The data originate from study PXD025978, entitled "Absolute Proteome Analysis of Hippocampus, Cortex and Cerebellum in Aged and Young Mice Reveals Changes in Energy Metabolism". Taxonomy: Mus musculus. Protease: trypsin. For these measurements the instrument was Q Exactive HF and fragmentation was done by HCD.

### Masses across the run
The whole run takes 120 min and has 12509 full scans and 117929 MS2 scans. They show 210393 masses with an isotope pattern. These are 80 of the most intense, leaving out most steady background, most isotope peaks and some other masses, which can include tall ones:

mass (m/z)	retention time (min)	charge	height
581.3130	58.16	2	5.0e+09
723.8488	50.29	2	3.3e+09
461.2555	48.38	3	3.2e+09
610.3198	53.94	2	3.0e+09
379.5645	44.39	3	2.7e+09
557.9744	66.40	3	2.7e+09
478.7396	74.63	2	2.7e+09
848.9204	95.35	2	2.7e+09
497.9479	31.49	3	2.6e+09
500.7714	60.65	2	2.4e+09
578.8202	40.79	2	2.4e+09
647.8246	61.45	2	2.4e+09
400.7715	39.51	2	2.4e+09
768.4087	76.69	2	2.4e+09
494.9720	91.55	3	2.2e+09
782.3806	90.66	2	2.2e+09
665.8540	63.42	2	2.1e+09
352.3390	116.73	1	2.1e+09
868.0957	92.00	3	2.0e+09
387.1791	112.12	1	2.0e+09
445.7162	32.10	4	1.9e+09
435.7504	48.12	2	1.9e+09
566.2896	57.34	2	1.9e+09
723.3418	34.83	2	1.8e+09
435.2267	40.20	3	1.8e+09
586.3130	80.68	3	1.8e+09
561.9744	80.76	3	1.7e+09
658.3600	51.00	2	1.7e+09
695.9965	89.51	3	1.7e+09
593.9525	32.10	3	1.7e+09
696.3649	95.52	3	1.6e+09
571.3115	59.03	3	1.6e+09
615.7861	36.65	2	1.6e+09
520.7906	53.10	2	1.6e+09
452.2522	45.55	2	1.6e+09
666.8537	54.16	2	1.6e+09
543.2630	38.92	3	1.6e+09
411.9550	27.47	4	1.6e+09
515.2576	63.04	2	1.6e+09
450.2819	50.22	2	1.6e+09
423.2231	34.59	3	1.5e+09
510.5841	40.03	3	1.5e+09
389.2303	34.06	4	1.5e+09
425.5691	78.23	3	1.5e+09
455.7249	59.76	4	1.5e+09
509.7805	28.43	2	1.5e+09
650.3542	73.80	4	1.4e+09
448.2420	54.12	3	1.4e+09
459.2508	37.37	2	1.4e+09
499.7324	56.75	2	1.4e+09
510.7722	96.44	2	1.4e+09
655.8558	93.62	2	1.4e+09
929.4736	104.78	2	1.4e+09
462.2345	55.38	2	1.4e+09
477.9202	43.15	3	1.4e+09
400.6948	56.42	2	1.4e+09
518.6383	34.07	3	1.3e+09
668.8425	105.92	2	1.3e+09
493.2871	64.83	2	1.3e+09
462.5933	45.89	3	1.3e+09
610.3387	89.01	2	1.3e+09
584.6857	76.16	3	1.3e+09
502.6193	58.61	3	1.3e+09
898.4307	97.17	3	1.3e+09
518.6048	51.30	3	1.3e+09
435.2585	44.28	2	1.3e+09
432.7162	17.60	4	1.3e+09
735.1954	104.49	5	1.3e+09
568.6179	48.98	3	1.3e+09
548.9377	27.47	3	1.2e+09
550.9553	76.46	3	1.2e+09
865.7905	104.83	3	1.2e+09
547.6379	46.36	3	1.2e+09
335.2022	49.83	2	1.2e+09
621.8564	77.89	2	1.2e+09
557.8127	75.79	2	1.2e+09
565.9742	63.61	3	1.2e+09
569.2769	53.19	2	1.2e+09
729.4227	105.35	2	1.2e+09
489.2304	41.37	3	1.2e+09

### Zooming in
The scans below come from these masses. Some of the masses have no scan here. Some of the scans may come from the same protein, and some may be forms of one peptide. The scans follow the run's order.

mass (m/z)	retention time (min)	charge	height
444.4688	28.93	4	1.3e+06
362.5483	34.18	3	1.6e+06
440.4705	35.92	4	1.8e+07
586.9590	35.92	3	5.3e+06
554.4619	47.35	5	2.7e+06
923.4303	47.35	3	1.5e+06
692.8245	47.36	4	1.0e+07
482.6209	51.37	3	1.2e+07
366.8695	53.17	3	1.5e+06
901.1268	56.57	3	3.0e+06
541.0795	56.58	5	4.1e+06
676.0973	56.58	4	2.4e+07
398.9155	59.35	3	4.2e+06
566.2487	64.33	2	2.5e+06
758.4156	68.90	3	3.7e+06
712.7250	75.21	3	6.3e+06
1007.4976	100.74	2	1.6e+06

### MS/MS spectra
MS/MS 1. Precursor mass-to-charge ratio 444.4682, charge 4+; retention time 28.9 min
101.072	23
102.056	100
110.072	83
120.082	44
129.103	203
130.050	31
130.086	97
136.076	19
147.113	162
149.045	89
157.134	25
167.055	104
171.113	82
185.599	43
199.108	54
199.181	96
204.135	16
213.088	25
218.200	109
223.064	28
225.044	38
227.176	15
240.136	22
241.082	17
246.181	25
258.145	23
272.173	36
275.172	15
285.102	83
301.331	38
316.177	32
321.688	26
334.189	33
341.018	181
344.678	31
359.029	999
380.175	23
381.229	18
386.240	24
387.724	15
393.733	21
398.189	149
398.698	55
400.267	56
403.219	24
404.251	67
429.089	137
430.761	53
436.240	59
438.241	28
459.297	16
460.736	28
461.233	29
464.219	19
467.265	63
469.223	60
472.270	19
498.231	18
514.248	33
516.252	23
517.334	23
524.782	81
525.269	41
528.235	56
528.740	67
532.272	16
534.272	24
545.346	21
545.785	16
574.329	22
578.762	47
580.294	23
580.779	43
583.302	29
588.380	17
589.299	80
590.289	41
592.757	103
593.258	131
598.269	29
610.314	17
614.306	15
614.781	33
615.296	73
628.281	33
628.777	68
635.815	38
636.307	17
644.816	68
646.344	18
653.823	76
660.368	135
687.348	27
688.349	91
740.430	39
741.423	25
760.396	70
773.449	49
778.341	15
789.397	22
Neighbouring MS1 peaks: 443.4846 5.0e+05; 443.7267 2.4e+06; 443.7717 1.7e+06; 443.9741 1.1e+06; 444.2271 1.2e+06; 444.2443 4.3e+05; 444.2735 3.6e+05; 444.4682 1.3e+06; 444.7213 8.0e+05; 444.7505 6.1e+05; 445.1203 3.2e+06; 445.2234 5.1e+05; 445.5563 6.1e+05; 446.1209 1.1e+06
Interpretation: HM[+15.9949]LAEEDFTREPRK
Reliability: secure, 99%
Source protein: Disks large homolog 3 (Dlg3, P70175)
Peak labels:
mz,ion
102.06,imm E
110.07,imm H
120.08,imm F
129.10,y1-H2O+
130.09,y1-NH3+
147.11,y1+
285.10,b2+
334.19,b3-CH4SO+
380.18,b3-H2O+
393.73,y6++
398.19,b3+
400.27,y3+
467.27,y7++
469.22,b4+
524.78,y8++
580.29,y9-H2O++
589.30,y9++
598.27,b5+
644.82,y10-H2O++
653.82,y10++
778.34,b7-CH4SO+

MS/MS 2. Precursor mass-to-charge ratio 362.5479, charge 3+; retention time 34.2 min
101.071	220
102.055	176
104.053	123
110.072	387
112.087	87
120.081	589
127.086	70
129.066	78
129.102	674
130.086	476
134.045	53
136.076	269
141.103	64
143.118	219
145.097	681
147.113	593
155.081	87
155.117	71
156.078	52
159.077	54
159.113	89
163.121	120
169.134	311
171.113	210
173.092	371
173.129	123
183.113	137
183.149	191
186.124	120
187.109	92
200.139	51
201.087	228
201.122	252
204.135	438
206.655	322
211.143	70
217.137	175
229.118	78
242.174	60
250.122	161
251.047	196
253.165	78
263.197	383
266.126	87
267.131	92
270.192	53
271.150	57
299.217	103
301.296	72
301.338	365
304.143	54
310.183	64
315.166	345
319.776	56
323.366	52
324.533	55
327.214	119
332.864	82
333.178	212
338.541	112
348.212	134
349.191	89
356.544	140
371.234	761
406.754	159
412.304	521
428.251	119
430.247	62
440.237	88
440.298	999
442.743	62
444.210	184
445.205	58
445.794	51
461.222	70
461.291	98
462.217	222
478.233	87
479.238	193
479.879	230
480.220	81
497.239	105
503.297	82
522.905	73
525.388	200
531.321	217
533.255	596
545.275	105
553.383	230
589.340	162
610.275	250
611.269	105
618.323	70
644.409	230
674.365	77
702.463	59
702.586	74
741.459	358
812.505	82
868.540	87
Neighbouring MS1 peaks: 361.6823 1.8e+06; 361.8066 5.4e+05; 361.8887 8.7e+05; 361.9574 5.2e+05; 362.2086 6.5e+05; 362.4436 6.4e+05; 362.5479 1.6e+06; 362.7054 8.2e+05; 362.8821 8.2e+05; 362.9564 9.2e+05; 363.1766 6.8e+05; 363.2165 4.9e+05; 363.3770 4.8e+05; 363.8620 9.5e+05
Interpretation: IRGLIAEEGK
Reliability: secure, 99%
Source protein: TBC1 domain family member 8B (Tbc1d8b, A3KGB4)
Peak labels:
mz,ion
102.06,imm E
112.09,imm R-NH3
127.09,b2-NH3++
129.10,y1-H2O+
130.09,y1-NH3+
147.11,y1+
186.12,y2-H2O+
187.11,y2-NH3+
204.14,y2+
253.17,b2-NH3+
267.13,y5++
270.19,b2+
299.22,a3+
310.18,b3-NH3+
315.17,y3-H2O+
327.21,b3+
333.18,y3+
356.54,p-H2O+++
412.30,a4+
440.30,b4+
444.21,y4-H2O+
462.22,y4+
525.39,a5+
533.26,y5+
553.38,b5+

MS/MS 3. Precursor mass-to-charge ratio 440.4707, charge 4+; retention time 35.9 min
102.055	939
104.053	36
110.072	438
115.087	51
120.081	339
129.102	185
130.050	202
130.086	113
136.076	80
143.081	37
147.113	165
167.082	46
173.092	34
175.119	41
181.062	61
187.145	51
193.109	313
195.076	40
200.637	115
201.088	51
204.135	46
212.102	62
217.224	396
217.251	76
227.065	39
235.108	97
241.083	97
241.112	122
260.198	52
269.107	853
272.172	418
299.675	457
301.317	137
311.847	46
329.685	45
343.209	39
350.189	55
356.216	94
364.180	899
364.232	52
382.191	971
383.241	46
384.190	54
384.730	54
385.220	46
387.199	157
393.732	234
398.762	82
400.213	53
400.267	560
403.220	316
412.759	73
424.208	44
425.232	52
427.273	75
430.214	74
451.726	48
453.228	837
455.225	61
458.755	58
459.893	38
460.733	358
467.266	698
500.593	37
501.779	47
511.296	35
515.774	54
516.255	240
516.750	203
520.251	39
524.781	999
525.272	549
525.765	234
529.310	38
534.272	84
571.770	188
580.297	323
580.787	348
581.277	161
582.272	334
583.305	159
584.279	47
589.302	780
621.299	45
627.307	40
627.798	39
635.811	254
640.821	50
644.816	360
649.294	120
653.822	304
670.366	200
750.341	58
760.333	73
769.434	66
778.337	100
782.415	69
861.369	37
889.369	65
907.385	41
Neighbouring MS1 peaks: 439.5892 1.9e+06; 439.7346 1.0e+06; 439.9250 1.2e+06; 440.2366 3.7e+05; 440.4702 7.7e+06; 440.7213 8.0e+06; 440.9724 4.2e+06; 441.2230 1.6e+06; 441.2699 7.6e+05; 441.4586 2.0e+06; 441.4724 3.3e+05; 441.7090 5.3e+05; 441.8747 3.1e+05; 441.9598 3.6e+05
Compared with scan 1, this peptide measures about 15.99 Da lighter. Shared peaks include that scan's y1+, y3+, y6++, y7++, y8++, y9++ and y10++. Shifted by that mass: scan 1's b2+ to 269.11, b3+ to 382.19, b4+ to 453.23, b5+ to 582.27.
Interpretation: HMLAEEDFTREPRK
Reliability: secure, 99%
Source protein: Disks large homolog 3 (Dlg3, P70175)
Peak labels:
mz,ion
102.06,imm E
104.05,imm M
110.07,imm H
120.08,imm F
129.10,y1-H2O+
130.09,y1-NH3+
147.11,y1+
173.09,internal AE-CO
200.64,y3++
201.09,internal AE
241.11,a2+
269.11,b2+
311.85,y7+++
343.21,y5++
350.19,y8+++
364.18,b3-H2O+
382.19,b3+
383.24,y3-NH3+
384.73,y6-H2O++
385.22,y6-NH3++
387.20,internal TRE
393.73,y6++
400.27,y3+
425.23,a4+
453.23,b4+
458.76,y7-NH3++
459.89,y11+++
467.27,y7++
511.30,y4-H2O+
515.77,y8-H2O++
520.25,internal DFTR
524.78,y8++
529.31,y4+
580.30,y9-H2O++
580.79,y9-NH3++
582.27,b5+
589.30,y9++
644.82,y10-H2O++
653.82,y10++
769.43,y6-NH3+

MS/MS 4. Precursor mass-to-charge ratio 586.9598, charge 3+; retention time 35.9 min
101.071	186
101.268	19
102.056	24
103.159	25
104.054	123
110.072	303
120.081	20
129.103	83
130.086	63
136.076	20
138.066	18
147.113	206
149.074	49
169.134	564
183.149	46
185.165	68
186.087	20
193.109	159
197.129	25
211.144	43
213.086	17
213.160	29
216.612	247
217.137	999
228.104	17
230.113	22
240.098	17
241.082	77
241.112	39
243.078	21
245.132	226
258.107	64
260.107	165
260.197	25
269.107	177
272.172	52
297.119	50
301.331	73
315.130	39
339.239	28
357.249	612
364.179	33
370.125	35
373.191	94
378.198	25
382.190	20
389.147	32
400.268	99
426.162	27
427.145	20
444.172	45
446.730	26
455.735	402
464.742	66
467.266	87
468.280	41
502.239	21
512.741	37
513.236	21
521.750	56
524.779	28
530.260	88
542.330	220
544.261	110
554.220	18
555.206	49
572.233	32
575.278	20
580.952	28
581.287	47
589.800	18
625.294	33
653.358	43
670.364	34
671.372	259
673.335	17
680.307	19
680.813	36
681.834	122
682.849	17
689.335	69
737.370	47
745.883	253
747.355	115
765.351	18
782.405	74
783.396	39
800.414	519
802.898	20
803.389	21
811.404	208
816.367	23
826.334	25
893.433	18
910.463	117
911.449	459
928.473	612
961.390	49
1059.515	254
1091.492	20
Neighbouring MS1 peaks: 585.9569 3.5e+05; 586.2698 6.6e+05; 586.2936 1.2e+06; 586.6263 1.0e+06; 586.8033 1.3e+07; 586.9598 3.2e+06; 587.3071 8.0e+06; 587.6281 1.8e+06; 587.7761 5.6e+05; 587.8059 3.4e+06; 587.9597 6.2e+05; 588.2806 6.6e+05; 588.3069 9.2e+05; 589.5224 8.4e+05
Same neutral mass as scan 3, at another charge and at about the same time. Recurring here: that scan's b2+, b3+, y1+, y3+, y7++ and y8++.
Interpretation: HMLAEEDFTREPRK
Reliability: secure, 99%
Source protein: Disks large homolog 3 (Dlg3, P70175)
Peak labels:
mz,ion
102.06,imm E
104.05,imm M
110.07,imm H
120.08,imm F
129.10,y1-H2O+
130.09,y1-NH3+
147.11,y1+
241.11,a2+
269.11,b2+
364.18,b3-H2O+
382.19,b3+
400.27,y3+
467.27,y7++
524.78,y8++
580.95,p-H2O+++
581.29,p-NH3+++
680.31,b11++
689.34,y11++
737.37,y12-NH3++
745.88,y12++
802.90,y13-NH3++
811.40,y13++
826.33,b7+
Probable second peptide in the scan: IMQEEGQPLK, 2+, precursor 586.80. Ions: b2+ 245.13, y2+ 260.20, y3+ 357.25, b3+ 373.19, y5+ 542.33, y6+ 671.37, y7+ 800.41, y8+ 928.47, y9+ 1059.52

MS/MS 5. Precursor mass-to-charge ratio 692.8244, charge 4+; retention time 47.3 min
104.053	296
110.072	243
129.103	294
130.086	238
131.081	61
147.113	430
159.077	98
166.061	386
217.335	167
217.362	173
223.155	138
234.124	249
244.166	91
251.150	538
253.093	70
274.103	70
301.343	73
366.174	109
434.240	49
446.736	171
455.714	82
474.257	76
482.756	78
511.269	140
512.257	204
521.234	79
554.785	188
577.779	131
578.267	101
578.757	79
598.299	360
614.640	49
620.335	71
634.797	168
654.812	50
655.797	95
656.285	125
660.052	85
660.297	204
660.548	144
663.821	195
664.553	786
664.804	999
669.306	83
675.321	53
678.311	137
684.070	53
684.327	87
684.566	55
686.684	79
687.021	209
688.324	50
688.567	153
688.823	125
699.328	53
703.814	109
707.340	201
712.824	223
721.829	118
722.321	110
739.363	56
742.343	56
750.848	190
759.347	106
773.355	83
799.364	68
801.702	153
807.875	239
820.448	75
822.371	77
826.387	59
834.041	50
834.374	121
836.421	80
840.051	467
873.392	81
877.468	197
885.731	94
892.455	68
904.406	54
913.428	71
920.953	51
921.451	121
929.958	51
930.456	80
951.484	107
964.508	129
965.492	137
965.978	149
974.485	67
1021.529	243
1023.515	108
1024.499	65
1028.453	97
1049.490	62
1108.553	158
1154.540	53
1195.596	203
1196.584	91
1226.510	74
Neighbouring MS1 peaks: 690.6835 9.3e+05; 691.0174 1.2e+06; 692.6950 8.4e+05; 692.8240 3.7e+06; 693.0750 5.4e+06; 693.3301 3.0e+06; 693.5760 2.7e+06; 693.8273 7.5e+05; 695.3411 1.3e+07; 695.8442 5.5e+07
Interpretation: IHDLREQMMNSSMSSGSGSLRTSEK
Reliability: secure, 99%
Source protein: Disks large homolog 3 (Dlg3, P70175)
Peak labels:
mz,ion
104.05,imm M
110.07,imm H
129.10,y1-H2O+
130.09,y1-NH3+
147.11,y1+
223.16,a2+
251.15,b2+
253.09,internal HD
366.17,b3+
446.74,b7++
482.76,y9++
511.27,y10++
512.26,b8++
554.79,y11++
577.78,b9++
598.30,y12++
620.34,y5+
634.80,b10++
654.81,y13-H2O++
663.82,y13++
664.55,y24++++
664.80,y24++++ 13C
669.31,b11-H2O++
678.31,b11++
688.32,p-H2O++++
688.57,p-NH3++++
688.82,p-NH3++++ 13C
707.34,y14++
712.82,b12-H2O++
721.83,b12++
742.34,y15-NH3++
750.85,y15++
799.36,y16-NH3++
801.70,y22+++
807.88,y16++
820.45,y7+
840.05,y23+++
873.39,y17++
877.47,y8+
885.73,y24+++
892.46,b7+
964.51,y9+
1021.53,y10+
1023.52,b8+
1108.55,y11+
1154.54,b9+
1195.60,y12+

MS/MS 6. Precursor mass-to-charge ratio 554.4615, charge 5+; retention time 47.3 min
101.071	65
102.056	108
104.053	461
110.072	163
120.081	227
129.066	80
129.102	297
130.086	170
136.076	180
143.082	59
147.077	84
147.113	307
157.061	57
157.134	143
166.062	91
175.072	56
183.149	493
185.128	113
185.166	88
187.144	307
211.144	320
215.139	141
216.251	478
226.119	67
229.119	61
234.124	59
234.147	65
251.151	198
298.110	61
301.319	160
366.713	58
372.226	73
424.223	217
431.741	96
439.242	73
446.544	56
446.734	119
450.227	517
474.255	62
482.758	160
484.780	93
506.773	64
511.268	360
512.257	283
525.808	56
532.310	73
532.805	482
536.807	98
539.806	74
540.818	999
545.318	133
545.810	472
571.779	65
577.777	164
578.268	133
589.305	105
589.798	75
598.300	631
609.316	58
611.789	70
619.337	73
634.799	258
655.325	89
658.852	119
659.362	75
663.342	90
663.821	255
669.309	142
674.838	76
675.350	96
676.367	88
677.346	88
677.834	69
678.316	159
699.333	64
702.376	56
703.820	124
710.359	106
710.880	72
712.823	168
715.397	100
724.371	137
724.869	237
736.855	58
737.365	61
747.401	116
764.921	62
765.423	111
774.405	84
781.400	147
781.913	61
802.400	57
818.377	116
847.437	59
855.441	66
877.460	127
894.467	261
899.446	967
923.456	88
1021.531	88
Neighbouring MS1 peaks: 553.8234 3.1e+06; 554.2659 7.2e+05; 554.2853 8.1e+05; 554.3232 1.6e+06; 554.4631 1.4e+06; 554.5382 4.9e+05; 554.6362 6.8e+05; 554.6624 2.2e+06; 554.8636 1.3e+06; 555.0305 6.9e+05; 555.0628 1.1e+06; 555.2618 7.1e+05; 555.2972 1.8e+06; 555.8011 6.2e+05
The same neutral mass as scan 5, at another charge and at about the same time. Recurring here: scan 5's b10++, b11++, y1+, y9++, y10+, y10++, y12++ and y13++.
Interpretation: IHDLREQMMNSSMSSGSGSLRTSEK
Reliability: secure, 99%
Source protein: Disks large homolog 3 (Dlg3, P70175)
Peak labels:
mz,ion
101.07,imm Q
102.06,imm E
104.05,imm M
110.07,imm H
129.10,y1-H2O+
130.09,y1-NH3+
147.11,y1+
251.15,b2+
439.24,y8++
446.73,b7++
482.76,y9++
511.27,y10++
512.26,b8++
577.78,b9++
598.30,y12++
634.80,b10++
663.82,y13++
669.31,b11-H2O++
678.32,b11++
712.82,b12-H2O++
1021.53,y10+

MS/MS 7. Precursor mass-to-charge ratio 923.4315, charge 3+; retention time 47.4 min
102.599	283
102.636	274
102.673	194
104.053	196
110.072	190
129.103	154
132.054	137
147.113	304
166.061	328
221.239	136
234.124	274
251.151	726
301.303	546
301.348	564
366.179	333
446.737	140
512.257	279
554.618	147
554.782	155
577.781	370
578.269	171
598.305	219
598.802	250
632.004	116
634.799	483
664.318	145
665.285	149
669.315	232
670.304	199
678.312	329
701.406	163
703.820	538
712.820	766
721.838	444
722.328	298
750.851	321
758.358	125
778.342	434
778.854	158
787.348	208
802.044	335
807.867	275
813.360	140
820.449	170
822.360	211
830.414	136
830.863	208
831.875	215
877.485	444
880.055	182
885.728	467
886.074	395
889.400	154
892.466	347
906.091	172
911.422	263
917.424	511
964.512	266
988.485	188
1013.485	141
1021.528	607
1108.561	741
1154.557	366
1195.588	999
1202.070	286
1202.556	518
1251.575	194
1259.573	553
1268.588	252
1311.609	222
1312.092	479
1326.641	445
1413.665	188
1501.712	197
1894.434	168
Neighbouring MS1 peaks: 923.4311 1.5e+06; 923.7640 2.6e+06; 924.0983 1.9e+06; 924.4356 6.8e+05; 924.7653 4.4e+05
Same neutral mass as scan 6, at another charge and at about the same time. The peaks in common include that scan's b7++, b8++, b9++, b10++, b11++, y1+, y10+ and y12++.
Interpretation: IHDLREQMMNSSMSSGSGSLRTSEK
Reliability: secure, 99%
Source protein: Disks large homolog 3 (Dlg3, P70175)
Peak labels:
mz,ion
104.05,imm M
110.07,imm H
129.10,y1-H2O+
147.11,y1+
251.15,b2+
366.18,b3+
446.74,b7++
512.26,b8++
554.78,y11++
577.78,b9++
598.31,y12++
598.80,y12++ 13C
634.80,b10++
669.32,b11-H2O++
678.31,b11++
712.82,b12-H2O++
721.84,b12++
750.85,y15++
778.34,b13-H2O++
787.35,b13++
807.87,y16++
820.45,y7+
822.36,b14-NH3++
830.86,b14++
877.49,y8+
892.47,b7+
917.42,p-H2O+++
964.51,y9+
1021.53,y10+
1108.56,y11+
1154.56,b9+
1195.59,y12+
1202.07,y22++
1251.58,b10-NH3+
1259.57,y23++
1268.59,b10+
1311.61,b24++
1326.64,y13+
1413.67,y14+

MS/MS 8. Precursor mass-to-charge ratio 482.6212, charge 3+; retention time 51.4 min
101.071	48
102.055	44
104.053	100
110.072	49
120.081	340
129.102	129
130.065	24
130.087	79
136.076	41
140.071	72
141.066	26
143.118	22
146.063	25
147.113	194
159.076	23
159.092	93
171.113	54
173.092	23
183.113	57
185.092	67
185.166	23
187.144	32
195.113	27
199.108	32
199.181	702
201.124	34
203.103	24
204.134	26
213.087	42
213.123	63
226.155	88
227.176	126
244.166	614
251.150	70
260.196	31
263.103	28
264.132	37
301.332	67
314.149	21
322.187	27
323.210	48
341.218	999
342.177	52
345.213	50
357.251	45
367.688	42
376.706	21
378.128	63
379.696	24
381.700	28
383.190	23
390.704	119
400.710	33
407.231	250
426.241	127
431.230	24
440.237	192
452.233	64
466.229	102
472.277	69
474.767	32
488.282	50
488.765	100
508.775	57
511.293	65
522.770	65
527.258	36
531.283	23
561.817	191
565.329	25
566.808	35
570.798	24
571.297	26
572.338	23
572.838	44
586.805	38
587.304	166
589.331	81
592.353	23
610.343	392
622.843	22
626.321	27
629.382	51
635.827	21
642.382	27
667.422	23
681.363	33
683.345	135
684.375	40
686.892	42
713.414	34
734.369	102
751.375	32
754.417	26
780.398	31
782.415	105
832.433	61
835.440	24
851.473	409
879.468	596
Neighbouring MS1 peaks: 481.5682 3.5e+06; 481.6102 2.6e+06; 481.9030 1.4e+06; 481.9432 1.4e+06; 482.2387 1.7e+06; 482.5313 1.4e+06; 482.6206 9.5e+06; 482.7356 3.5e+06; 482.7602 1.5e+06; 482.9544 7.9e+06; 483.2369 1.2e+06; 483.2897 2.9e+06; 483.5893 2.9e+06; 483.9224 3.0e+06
Interpretation: LIPTGRDVGPVPPK
Reliability: probable, 85%
Source protein: Disks large homolog 3 (Dlg3, P70175)
Peak labels:
mz,ion
129.10,y1-H2O+
130.09,y1-NH3+
147.11,y1+
171.11,y3++
199.18,a2+
226.16,y2-H2O+
227.18,b2+
244.17,y2+
323.21,y3-H2O+
341.22,y3+
407.23,y12+++
511.29,y10++
527.26,internal PTGRD
561.82,y11++
610.34,y12++
626.32,internal PTGRDV

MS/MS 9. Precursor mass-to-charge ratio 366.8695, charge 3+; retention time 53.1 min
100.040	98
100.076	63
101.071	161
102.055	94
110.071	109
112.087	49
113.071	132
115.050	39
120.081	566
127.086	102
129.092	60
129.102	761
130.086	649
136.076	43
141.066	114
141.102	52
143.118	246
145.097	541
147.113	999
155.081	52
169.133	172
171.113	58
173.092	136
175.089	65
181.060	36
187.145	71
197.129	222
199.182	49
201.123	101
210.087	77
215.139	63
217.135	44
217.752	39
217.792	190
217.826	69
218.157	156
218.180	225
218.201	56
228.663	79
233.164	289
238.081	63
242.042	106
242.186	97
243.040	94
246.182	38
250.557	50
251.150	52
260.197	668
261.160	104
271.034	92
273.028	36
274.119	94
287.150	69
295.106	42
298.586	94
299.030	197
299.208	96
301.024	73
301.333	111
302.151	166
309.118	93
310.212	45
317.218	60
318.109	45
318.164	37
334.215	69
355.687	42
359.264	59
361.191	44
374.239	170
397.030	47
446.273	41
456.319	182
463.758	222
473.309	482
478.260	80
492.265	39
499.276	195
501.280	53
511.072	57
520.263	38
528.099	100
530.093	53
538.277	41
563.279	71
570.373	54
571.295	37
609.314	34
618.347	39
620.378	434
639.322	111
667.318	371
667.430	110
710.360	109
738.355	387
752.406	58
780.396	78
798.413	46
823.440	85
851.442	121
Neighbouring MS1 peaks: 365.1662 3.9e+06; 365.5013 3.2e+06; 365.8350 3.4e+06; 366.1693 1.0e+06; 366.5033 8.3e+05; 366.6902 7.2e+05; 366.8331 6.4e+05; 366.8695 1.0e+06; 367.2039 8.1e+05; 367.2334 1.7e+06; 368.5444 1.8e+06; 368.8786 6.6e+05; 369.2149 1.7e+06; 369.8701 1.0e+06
Interpretation: TAFRFSELK
Reliability: favoured, 70%
Source protein: TBC1 domain family member 8B (Tbc1d8b, A3KGB4), if the peptide is right
Peak labels:
mz,ion
102.06,imm E
112.09,imm R-NH3
120.08,imm F
129.10,y1-H2O+
130.09,y1-NH3+
145.10,a2+
147.11,y1+
155.08,b2-H2O+
173.09,b2+
242.19,y2-H2O+
260.20,y2+
302.15,b3-H2O+
355.69,b6++
361.19,p-NH3+++
463.76,y7++
499.28,y8++
538.28,internal FRFS
710.36,b6+

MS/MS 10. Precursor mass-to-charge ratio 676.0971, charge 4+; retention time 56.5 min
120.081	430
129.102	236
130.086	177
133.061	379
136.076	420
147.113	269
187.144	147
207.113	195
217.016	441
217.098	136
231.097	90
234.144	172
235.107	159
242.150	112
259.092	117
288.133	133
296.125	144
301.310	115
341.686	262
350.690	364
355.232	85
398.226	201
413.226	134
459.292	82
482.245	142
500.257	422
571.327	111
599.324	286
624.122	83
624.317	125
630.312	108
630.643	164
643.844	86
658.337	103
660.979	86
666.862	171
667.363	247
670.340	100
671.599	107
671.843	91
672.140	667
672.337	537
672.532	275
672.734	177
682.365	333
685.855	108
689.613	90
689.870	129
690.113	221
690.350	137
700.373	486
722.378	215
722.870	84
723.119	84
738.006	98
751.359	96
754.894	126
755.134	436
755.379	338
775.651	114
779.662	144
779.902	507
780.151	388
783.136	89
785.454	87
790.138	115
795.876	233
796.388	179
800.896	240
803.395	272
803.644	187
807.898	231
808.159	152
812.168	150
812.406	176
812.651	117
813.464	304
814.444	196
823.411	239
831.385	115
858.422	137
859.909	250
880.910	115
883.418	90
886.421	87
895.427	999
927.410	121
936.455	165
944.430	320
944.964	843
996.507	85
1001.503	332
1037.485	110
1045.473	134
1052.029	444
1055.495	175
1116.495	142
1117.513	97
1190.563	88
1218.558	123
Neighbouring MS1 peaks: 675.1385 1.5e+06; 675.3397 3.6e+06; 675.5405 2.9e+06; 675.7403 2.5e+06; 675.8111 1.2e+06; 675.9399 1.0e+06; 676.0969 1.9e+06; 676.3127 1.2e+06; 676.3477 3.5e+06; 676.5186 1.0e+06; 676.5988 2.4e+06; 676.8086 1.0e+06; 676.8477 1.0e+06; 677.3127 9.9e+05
Interpretation: RAGQSVTIVAQYRPEEYSRFESK
Reliability: probable, 90%
Source protein: Disks large homolog 3 (Dlg3, P70175)
Peak labels:
mz,ion
120.08,imm F
129.10,y1-H2O+
130.09,y1-NH3+
136.08,imm Y
147.11,y1+
231.10,internal EE-CO
234.14,y2+
259.09,internal EE
341.69,b7-H2O++
350.69,b7++
398.23,b8-H2O++
413.23,b4+
482.25,b5-H2O+
500.26,b5+
571.33,a6+
599.32,b6+
630.31,y15+++
630.64,y15+++ 13C
671.60,p-H2O++++
671.84,p-NH3++++
682.37,b7-H2O+
700.37,b7+
795.88,y12++
813.46,b8+
823.41,b21+++
859.91,y13++
886.42,y14-H2O++
895.43,y14++
936.46,y15-NH3++
944.96,y15++
1001.50,y16++
1052.03,y17++

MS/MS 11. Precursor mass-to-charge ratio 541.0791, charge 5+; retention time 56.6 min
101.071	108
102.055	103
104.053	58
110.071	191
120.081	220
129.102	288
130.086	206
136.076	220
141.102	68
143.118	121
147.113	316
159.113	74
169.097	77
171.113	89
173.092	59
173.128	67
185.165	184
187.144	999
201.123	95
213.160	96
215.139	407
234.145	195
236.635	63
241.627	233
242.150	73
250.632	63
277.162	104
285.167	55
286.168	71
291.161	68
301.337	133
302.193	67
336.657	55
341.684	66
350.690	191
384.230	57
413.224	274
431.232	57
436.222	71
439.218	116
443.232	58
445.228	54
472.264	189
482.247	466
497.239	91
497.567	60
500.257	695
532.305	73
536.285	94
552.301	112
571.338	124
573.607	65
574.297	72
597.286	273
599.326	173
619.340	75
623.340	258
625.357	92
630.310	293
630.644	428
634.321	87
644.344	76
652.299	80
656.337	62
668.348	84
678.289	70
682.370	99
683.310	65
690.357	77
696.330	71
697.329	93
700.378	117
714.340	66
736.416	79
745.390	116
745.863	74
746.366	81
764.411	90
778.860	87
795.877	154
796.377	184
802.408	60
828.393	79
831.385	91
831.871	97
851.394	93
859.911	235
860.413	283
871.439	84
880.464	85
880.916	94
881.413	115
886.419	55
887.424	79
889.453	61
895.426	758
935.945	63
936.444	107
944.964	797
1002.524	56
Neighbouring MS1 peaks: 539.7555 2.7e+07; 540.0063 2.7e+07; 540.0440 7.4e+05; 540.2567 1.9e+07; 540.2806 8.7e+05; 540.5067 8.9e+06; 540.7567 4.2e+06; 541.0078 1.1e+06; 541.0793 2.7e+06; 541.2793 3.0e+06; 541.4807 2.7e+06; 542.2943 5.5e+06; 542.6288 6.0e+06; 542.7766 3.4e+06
Same neutral mass as scan 10, in a different charge state and at about the same time. The peaks in common include that scan's b7++, y1+, y2+, y12++, y13++, y14++, y15++ and y15+++.
Interpretation: RAGQSVTIVAQYRPEEYSRFESK
Reliability: secure, 99%
Source protein: Disks large homolog 3 (Dlg3, P70175)
Peak labels:
mz,ion
101.07,imm Q
102.06,imm E
120.08,imm F
129.10,y1-H2O+
130.09,y1-NH3+
136.08,imm Y
143.12,internal VA-CO
147.11,y1+
171.11,internal VA
173.09,y3-H2O++
173.13,internal VT-CO
185.17,internal IV-CO
187.14,internal TI-CO
201.12,internal VT
213.16,internal IV
215.14,internal TI
234.15,y2+
241.63,b5-H2O++
250.63,b5++
285.17,b3+
291.16,b6-H2O++
341.68,b7-H2O++
350.69,b7++
413.22,b4+
472.26,a5+
482.25,b5-H2O+
500.26,b5+
573.61,y13+++
597.29,y14+++
599.33,b6+
630.31,y15+++
630.64,y15+++ 13C
700.38,b7+
714.34,y11++
795.88,y12++
796.38,y12++ 13C
851.39,y13-NH3++
859.91,y13++
860.41,y13++ 13C
886.42,y14-H2O++
895.43,y14++
935.95,y15-H2O++
936.44,y15-NH3++
944.96,y15++

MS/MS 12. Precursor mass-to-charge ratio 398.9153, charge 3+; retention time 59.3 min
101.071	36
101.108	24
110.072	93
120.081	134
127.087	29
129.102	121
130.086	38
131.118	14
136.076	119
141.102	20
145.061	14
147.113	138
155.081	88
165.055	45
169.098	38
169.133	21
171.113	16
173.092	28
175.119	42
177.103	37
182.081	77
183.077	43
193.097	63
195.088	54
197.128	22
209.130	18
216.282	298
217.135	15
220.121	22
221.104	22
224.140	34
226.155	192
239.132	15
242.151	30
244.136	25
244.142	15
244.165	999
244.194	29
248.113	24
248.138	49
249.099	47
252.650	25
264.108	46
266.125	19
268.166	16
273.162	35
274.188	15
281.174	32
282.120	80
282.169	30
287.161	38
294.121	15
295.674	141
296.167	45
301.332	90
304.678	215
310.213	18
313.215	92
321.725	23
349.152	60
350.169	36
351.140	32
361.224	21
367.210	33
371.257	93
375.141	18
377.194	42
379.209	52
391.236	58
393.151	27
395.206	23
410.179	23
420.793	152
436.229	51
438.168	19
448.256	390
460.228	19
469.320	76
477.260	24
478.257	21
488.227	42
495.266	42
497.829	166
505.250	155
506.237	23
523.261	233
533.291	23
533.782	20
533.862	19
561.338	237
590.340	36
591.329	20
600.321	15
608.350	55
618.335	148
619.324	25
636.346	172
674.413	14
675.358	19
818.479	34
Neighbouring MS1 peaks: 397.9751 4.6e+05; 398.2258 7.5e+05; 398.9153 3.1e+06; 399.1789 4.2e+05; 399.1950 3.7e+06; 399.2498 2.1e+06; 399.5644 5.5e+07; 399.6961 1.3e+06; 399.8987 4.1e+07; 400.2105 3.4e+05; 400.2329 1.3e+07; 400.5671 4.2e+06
Interpretation: EAGPVVRLVVR
Reliability: probable, 90%
Source protein: Disks large homolog 3 (Dlg3, P70175)
Peak labels:
mz,ion
173.09,a2+
175.12,y1+
183.08,b2-H2O+
274.19,y2+
313.22,y5-NH3++
321.73,y5++
371.26,y6++
420.79,y7++
469.32,y8++
497.83,y9++
Probable second peptide in the scan: LQHGSILGFPK, 3+, precursor 399.56. Ions: y1+ 147.11, b2+ 242.15, y2+ 244.17, b3+ 379.21, y3+ 391.24, b4+ 436.23, y4+ 448.26, b5+ 523.26, y5+ 561.34, b6+ 636.35, y8+ 818.48

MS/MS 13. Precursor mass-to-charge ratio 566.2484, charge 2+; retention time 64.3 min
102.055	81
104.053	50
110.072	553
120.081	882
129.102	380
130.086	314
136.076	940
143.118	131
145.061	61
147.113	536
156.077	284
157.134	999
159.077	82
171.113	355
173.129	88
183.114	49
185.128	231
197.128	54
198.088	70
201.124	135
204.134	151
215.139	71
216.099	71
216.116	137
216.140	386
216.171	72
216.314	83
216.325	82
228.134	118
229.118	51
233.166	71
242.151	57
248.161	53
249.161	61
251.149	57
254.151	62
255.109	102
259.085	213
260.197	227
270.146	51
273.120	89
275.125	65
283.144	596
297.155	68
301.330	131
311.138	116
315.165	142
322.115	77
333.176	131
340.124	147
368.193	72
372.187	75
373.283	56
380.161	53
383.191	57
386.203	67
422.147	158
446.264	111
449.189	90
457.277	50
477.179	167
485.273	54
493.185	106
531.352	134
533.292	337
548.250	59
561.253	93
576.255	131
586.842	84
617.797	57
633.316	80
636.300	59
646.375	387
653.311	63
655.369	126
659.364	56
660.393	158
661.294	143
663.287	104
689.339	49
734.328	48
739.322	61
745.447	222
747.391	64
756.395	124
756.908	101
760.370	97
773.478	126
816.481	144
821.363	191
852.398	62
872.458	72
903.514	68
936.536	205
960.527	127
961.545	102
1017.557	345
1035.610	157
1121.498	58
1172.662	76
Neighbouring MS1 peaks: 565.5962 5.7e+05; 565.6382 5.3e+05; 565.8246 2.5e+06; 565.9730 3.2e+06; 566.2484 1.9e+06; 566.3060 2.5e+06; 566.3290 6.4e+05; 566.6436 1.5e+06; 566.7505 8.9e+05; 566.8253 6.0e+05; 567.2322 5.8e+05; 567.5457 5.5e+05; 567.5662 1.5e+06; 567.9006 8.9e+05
Interpretation: FYSAGLAYCH
Reliability: probable, 90%
Source protein: Retinol dehydrogenase 11 (Rdh11, Q9QYF1)
Peak labels:
mz,ion
110.07,imm H
120.08,imm F
136.08,imm Y
156.08,y1+
198.09,internal SAG-H2O
216.10,internal SAG
242.15,internal AGL
259.09,y2+
283.14,a2+
311.14,b2+
380.16,b3-H2O+
422.15,y3+
493.19,y4+
663.29,y6+
734.33,y7+
821.36,y8+

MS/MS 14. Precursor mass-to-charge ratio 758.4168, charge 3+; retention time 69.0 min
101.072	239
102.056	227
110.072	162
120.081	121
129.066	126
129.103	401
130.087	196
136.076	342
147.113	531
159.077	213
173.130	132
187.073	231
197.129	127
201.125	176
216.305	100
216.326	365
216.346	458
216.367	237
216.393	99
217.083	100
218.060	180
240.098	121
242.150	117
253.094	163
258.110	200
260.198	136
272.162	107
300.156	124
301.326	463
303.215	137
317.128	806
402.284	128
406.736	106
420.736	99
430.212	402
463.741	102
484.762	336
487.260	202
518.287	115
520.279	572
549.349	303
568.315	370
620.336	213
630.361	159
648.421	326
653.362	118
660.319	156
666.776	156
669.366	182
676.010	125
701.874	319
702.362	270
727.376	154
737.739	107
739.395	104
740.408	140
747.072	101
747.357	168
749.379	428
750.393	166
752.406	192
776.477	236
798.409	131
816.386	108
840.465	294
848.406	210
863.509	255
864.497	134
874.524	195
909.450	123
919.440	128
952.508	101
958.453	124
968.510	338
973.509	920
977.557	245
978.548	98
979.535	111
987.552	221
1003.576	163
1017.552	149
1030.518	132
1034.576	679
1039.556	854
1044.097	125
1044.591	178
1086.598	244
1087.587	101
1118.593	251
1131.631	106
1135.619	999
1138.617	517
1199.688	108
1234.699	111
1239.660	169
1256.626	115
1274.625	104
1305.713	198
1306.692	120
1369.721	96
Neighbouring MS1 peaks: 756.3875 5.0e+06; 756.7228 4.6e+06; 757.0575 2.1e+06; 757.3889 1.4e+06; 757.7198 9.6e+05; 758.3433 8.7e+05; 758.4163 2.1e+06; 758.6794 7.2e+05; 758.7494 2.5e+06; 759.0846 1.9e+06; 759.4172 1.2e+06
Interpretation: GELAAREIQAVTGNSQVFVRK
Reliability: secure, 99%
Source protein: Retinol dehydrogenase 11 (Rdh11, Q9QYF1)
Peak labels:
mz,ion
101.07,imm Q
102.06,imm E
120.08,imm F
129.10,y1-H2O+
130.09,y1-NH3+
147.11,y1+
159.08,a2+
173.13,internal VT-CO
187.07,b2+
201.13,internal VT
242.15,internal IQ
272.16,a3+
300.16,b3+
303.22,y2+
402.28,y3+
420.74,b8++
484.76,b9++
520.28,b10++
549.35,y4+
568.32,y10++
620.34,b12++
648.42,y5+
653.36,y12++
727.38,b7+
749.38,b15++
752.41,p-H2O+++
776.48,y6+
840.47,b8+
863.51,y7+
968.51,b9+
977.56,y8+
978.55,y18-H2O++
987.55,y18++
1017.55,y9-NH3+
1034.58,y9+
1039.56,b10+
1044.10,y19++
1044.59,y19++ 13C
1118.59,y10-NH3+
1135.62,y10+
1138.62,b11+
1234.70,y11+
1239.66,b12+
1305.71,y12+
Probable second peptide in the scan: NCVILPHIGSATYK, 2+, precursor 758.41. Ions: b2+ 218.06, b3+ 317.13, b4+ 430.21, y7+ 739.40, y9+ 973.51, y10+ 1086.60, y11+ 1199.69

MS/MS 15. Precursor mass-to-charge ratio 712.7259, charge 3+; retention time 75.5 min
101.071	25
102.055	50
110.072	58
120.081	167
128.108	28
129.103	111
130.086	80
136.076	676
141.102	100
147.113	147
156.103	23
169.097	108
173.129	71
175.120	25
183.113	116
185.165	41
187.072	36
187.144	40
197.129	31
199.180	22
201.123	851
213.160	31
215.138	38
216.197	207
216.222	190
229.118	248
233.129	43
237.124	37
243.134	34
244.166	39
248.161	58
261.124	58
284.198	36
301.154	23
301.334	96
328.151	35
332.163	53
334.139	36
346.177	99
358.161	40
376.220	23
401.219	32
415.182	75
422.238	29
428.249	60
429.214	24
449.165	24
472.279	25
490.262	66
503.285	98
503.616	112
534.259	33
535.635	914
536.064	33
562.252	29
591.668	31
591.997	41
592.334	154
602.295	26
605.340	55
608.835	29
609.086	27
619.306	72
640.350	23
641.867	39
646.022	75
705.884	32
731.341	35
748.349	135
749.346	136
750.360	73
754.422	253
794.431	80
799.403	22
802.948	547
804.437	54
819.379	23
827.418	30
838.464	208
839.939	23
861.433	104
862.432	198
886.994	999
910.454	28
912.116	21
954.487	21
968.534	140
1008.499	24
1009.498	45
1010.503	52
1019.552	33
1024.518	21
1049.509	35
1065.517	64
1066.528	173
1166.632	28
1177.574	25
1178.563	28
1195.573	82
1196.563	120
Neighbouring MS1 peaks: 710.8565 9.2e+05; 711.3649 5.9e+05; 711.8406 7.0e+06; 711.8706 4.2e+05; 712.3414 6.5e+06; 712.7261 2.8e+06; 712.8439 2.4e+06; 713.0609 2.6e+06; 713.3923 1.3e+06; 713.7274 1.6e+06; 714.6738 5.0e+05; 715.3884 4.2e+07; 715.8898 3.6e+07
Interpretation: VTYPAPPQVPPTRYSPIPR
Reliability: secure, 99%
Source protein: Disks large homolog 3 (Dlg3, P70175)
Peak labels:
mz,ion
101.07,imm Q
136.08,imm Y
141.10,internal PA-CO
169.10,internal PA
173.13,a2+
175.12,y1+
183.11,b2-H2O+
197.13,internal VP
201.12,b2+
233.13,internal YP-CO
261.12,internal YP
332.16,internal YPA
346.18,b3-H2O+
422.24,internal PPQV
429.21,internal YPAP
591.67,y16+++
592.00,y16+++ 13C
592.33,y10++
641.87,y11++
646.02,y17+++
754.42,y13++
794.43,y14-NH3++
802.95,y14++
838.46,y15++
886.99,y16++
968.53,y17++
1166.63,y10-NH3+
Probable second peptide in the scan: DIEGFLEENQTK, 2+, precursor 711.84. Ions: y1+ 147.11, b2+ 229.12, y2+ 248.16, b3+ 358.16, y3+ 376.22, b4+ 415.18, y4+ 490.26, b5+ 562.25, y5+ 619.31, y6+ 748.35, y7+ 861.43, y8+ 1008.50, y9+ 1065.52

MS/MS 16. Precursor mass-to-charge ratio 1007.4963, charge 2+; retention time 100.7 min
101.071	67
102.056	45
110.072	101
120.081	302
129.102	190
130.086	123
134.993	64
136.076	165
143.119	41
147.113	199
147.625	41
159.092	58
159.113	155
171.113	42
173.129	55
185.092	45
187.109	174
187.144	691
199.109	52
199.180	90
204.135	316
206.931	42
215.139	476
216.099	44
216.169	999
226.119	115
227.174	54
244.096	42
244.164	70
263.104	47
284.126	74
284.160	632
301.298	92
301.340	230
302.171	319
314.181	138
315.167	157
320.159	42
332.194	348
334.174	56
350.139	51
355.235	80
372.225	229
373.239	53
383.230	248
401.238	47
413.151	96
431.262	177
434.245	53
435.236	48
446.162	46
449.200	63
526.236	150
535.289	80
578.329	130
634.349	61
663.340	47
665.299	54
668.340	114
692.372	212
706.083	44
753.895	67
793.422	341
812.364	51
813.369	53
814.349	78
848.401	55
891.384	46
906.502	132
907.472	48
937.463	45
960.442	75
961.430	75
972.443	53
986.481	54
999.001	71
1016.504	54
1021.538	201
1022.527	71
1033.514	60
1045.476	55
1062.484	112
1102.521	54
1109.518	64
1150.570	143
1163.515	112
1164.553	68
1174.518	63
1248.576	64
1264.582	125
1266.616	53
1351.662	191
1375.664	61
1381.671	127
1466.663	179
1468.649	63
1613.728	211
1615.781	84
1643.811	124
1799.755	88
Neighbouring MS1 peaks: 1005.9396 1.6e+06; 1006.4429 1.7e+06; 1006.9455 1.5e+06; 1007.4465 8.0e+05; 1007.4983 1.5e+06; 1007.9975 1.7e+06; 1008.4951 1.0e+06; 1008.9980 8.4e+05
Interpretation: TLSVFDSNEDITNFVQGK
Reliability: secure, 99%
Source protein: TBC1 domain family member 8B (Tbc1d8b, A3KGB4)
Peak labels:
mz,ion
101.07,imm Q
102.06,imm E
120.08,imm F
129.10,y1-H2O+
130.09,y1-NH3+
147.11,y1+
187.11,y2-NH3+
187.14,a2+
204.14,y2+
215.14,b2+
216.10,internal TN
263.10,internal FD
284.16,b3-H2O+
302.17,b3+
314.18,y3-H2O+
315.17,y3-NH3+
332.19,y3+
334.17,internal SVF
383.23,b4-H2O+
401.24,b4+
431.26,y4+
449.20,internal SVFD
578.33,y5+
663.34,b6+
692.37,y6+
793.42,y7+
848.40,y15-NH3++
906.50,y8+
1021.54,y9+
1150.57,y10+
1351.66,y12+
1466.66,y13+
1613.73,y14+

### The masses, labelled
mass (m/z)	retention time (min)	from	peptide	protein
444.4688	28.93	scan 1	HM[+15.9949]LAEEDFTREPRK	Dlg3
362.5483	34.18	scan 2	IRGLIAEEGK	Tbc1d8b
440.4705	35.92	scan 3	HMLAEEDFTREPRK	Dlg3
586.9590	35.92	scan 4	HMLAEEDFTREPRK	Dlg3
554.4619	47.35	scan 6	IHDLREQMMNSSMSSGSGSLRTSEK	Dlg3
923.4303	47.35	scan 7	IHDLREQMMNSSMSSGSGSLRTSEK	Dlg3
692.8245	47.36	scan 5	IHDLREQMMNSSMSSGSGSLRTSEK	Dlg3
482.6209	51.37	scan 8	LIPTGRDVGPVPPK	Dlg3
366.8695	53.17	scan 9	TAFRFSELK (uncertain)	Tbc1d8b, if the peptide is right
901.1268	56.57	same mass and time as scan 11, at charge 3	RAGQSVTIVAQYRPEEYSRFESK	Dlg3
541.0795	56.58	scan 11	RAGQSVTIVAQYRPEEYSRFESK	Dlg3
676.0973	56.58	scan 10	RAGQSVTIVAQYRPEEYSRFESK	Dlg3
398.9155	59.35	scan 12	EAGPVVRLVVR	Dlg3
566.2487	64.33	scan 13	FYSAGLAYCH	Rdh11
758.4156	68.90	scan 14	GELAAREIQAVTGNSQVFVRK	Rdh11
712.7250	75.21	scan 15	VTYPAPPQVPPTRYSPIPR	Dlg3
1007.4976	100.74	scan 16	TLSVFDSNEDITNFVQGK	Tbc1d8b

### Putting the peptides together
- Scans 1, 3, 4, 5, 6, 7, 8, 10, 11, 12 and 15: 6 peptides of Disks large homolog 3 (Dlg3, P70175). These scans cover residues 75-88, 223-233, 372-404 and 472-519 of its 849 residues.
- Scans 2 and 16: 2 peptides of TBC1 domain family member 8B (Tbc1d8b, A3KGB4). These scans cover residues 101-128 of its 1114 residues. Scan 9 may belong here too.
- Scans 13 and 14: 2 peptides of Retinol dehydrogenase 11 (Rdh11, Q9QYF1). These scans cover residues 75-95 and 192-201 of its 316 residues.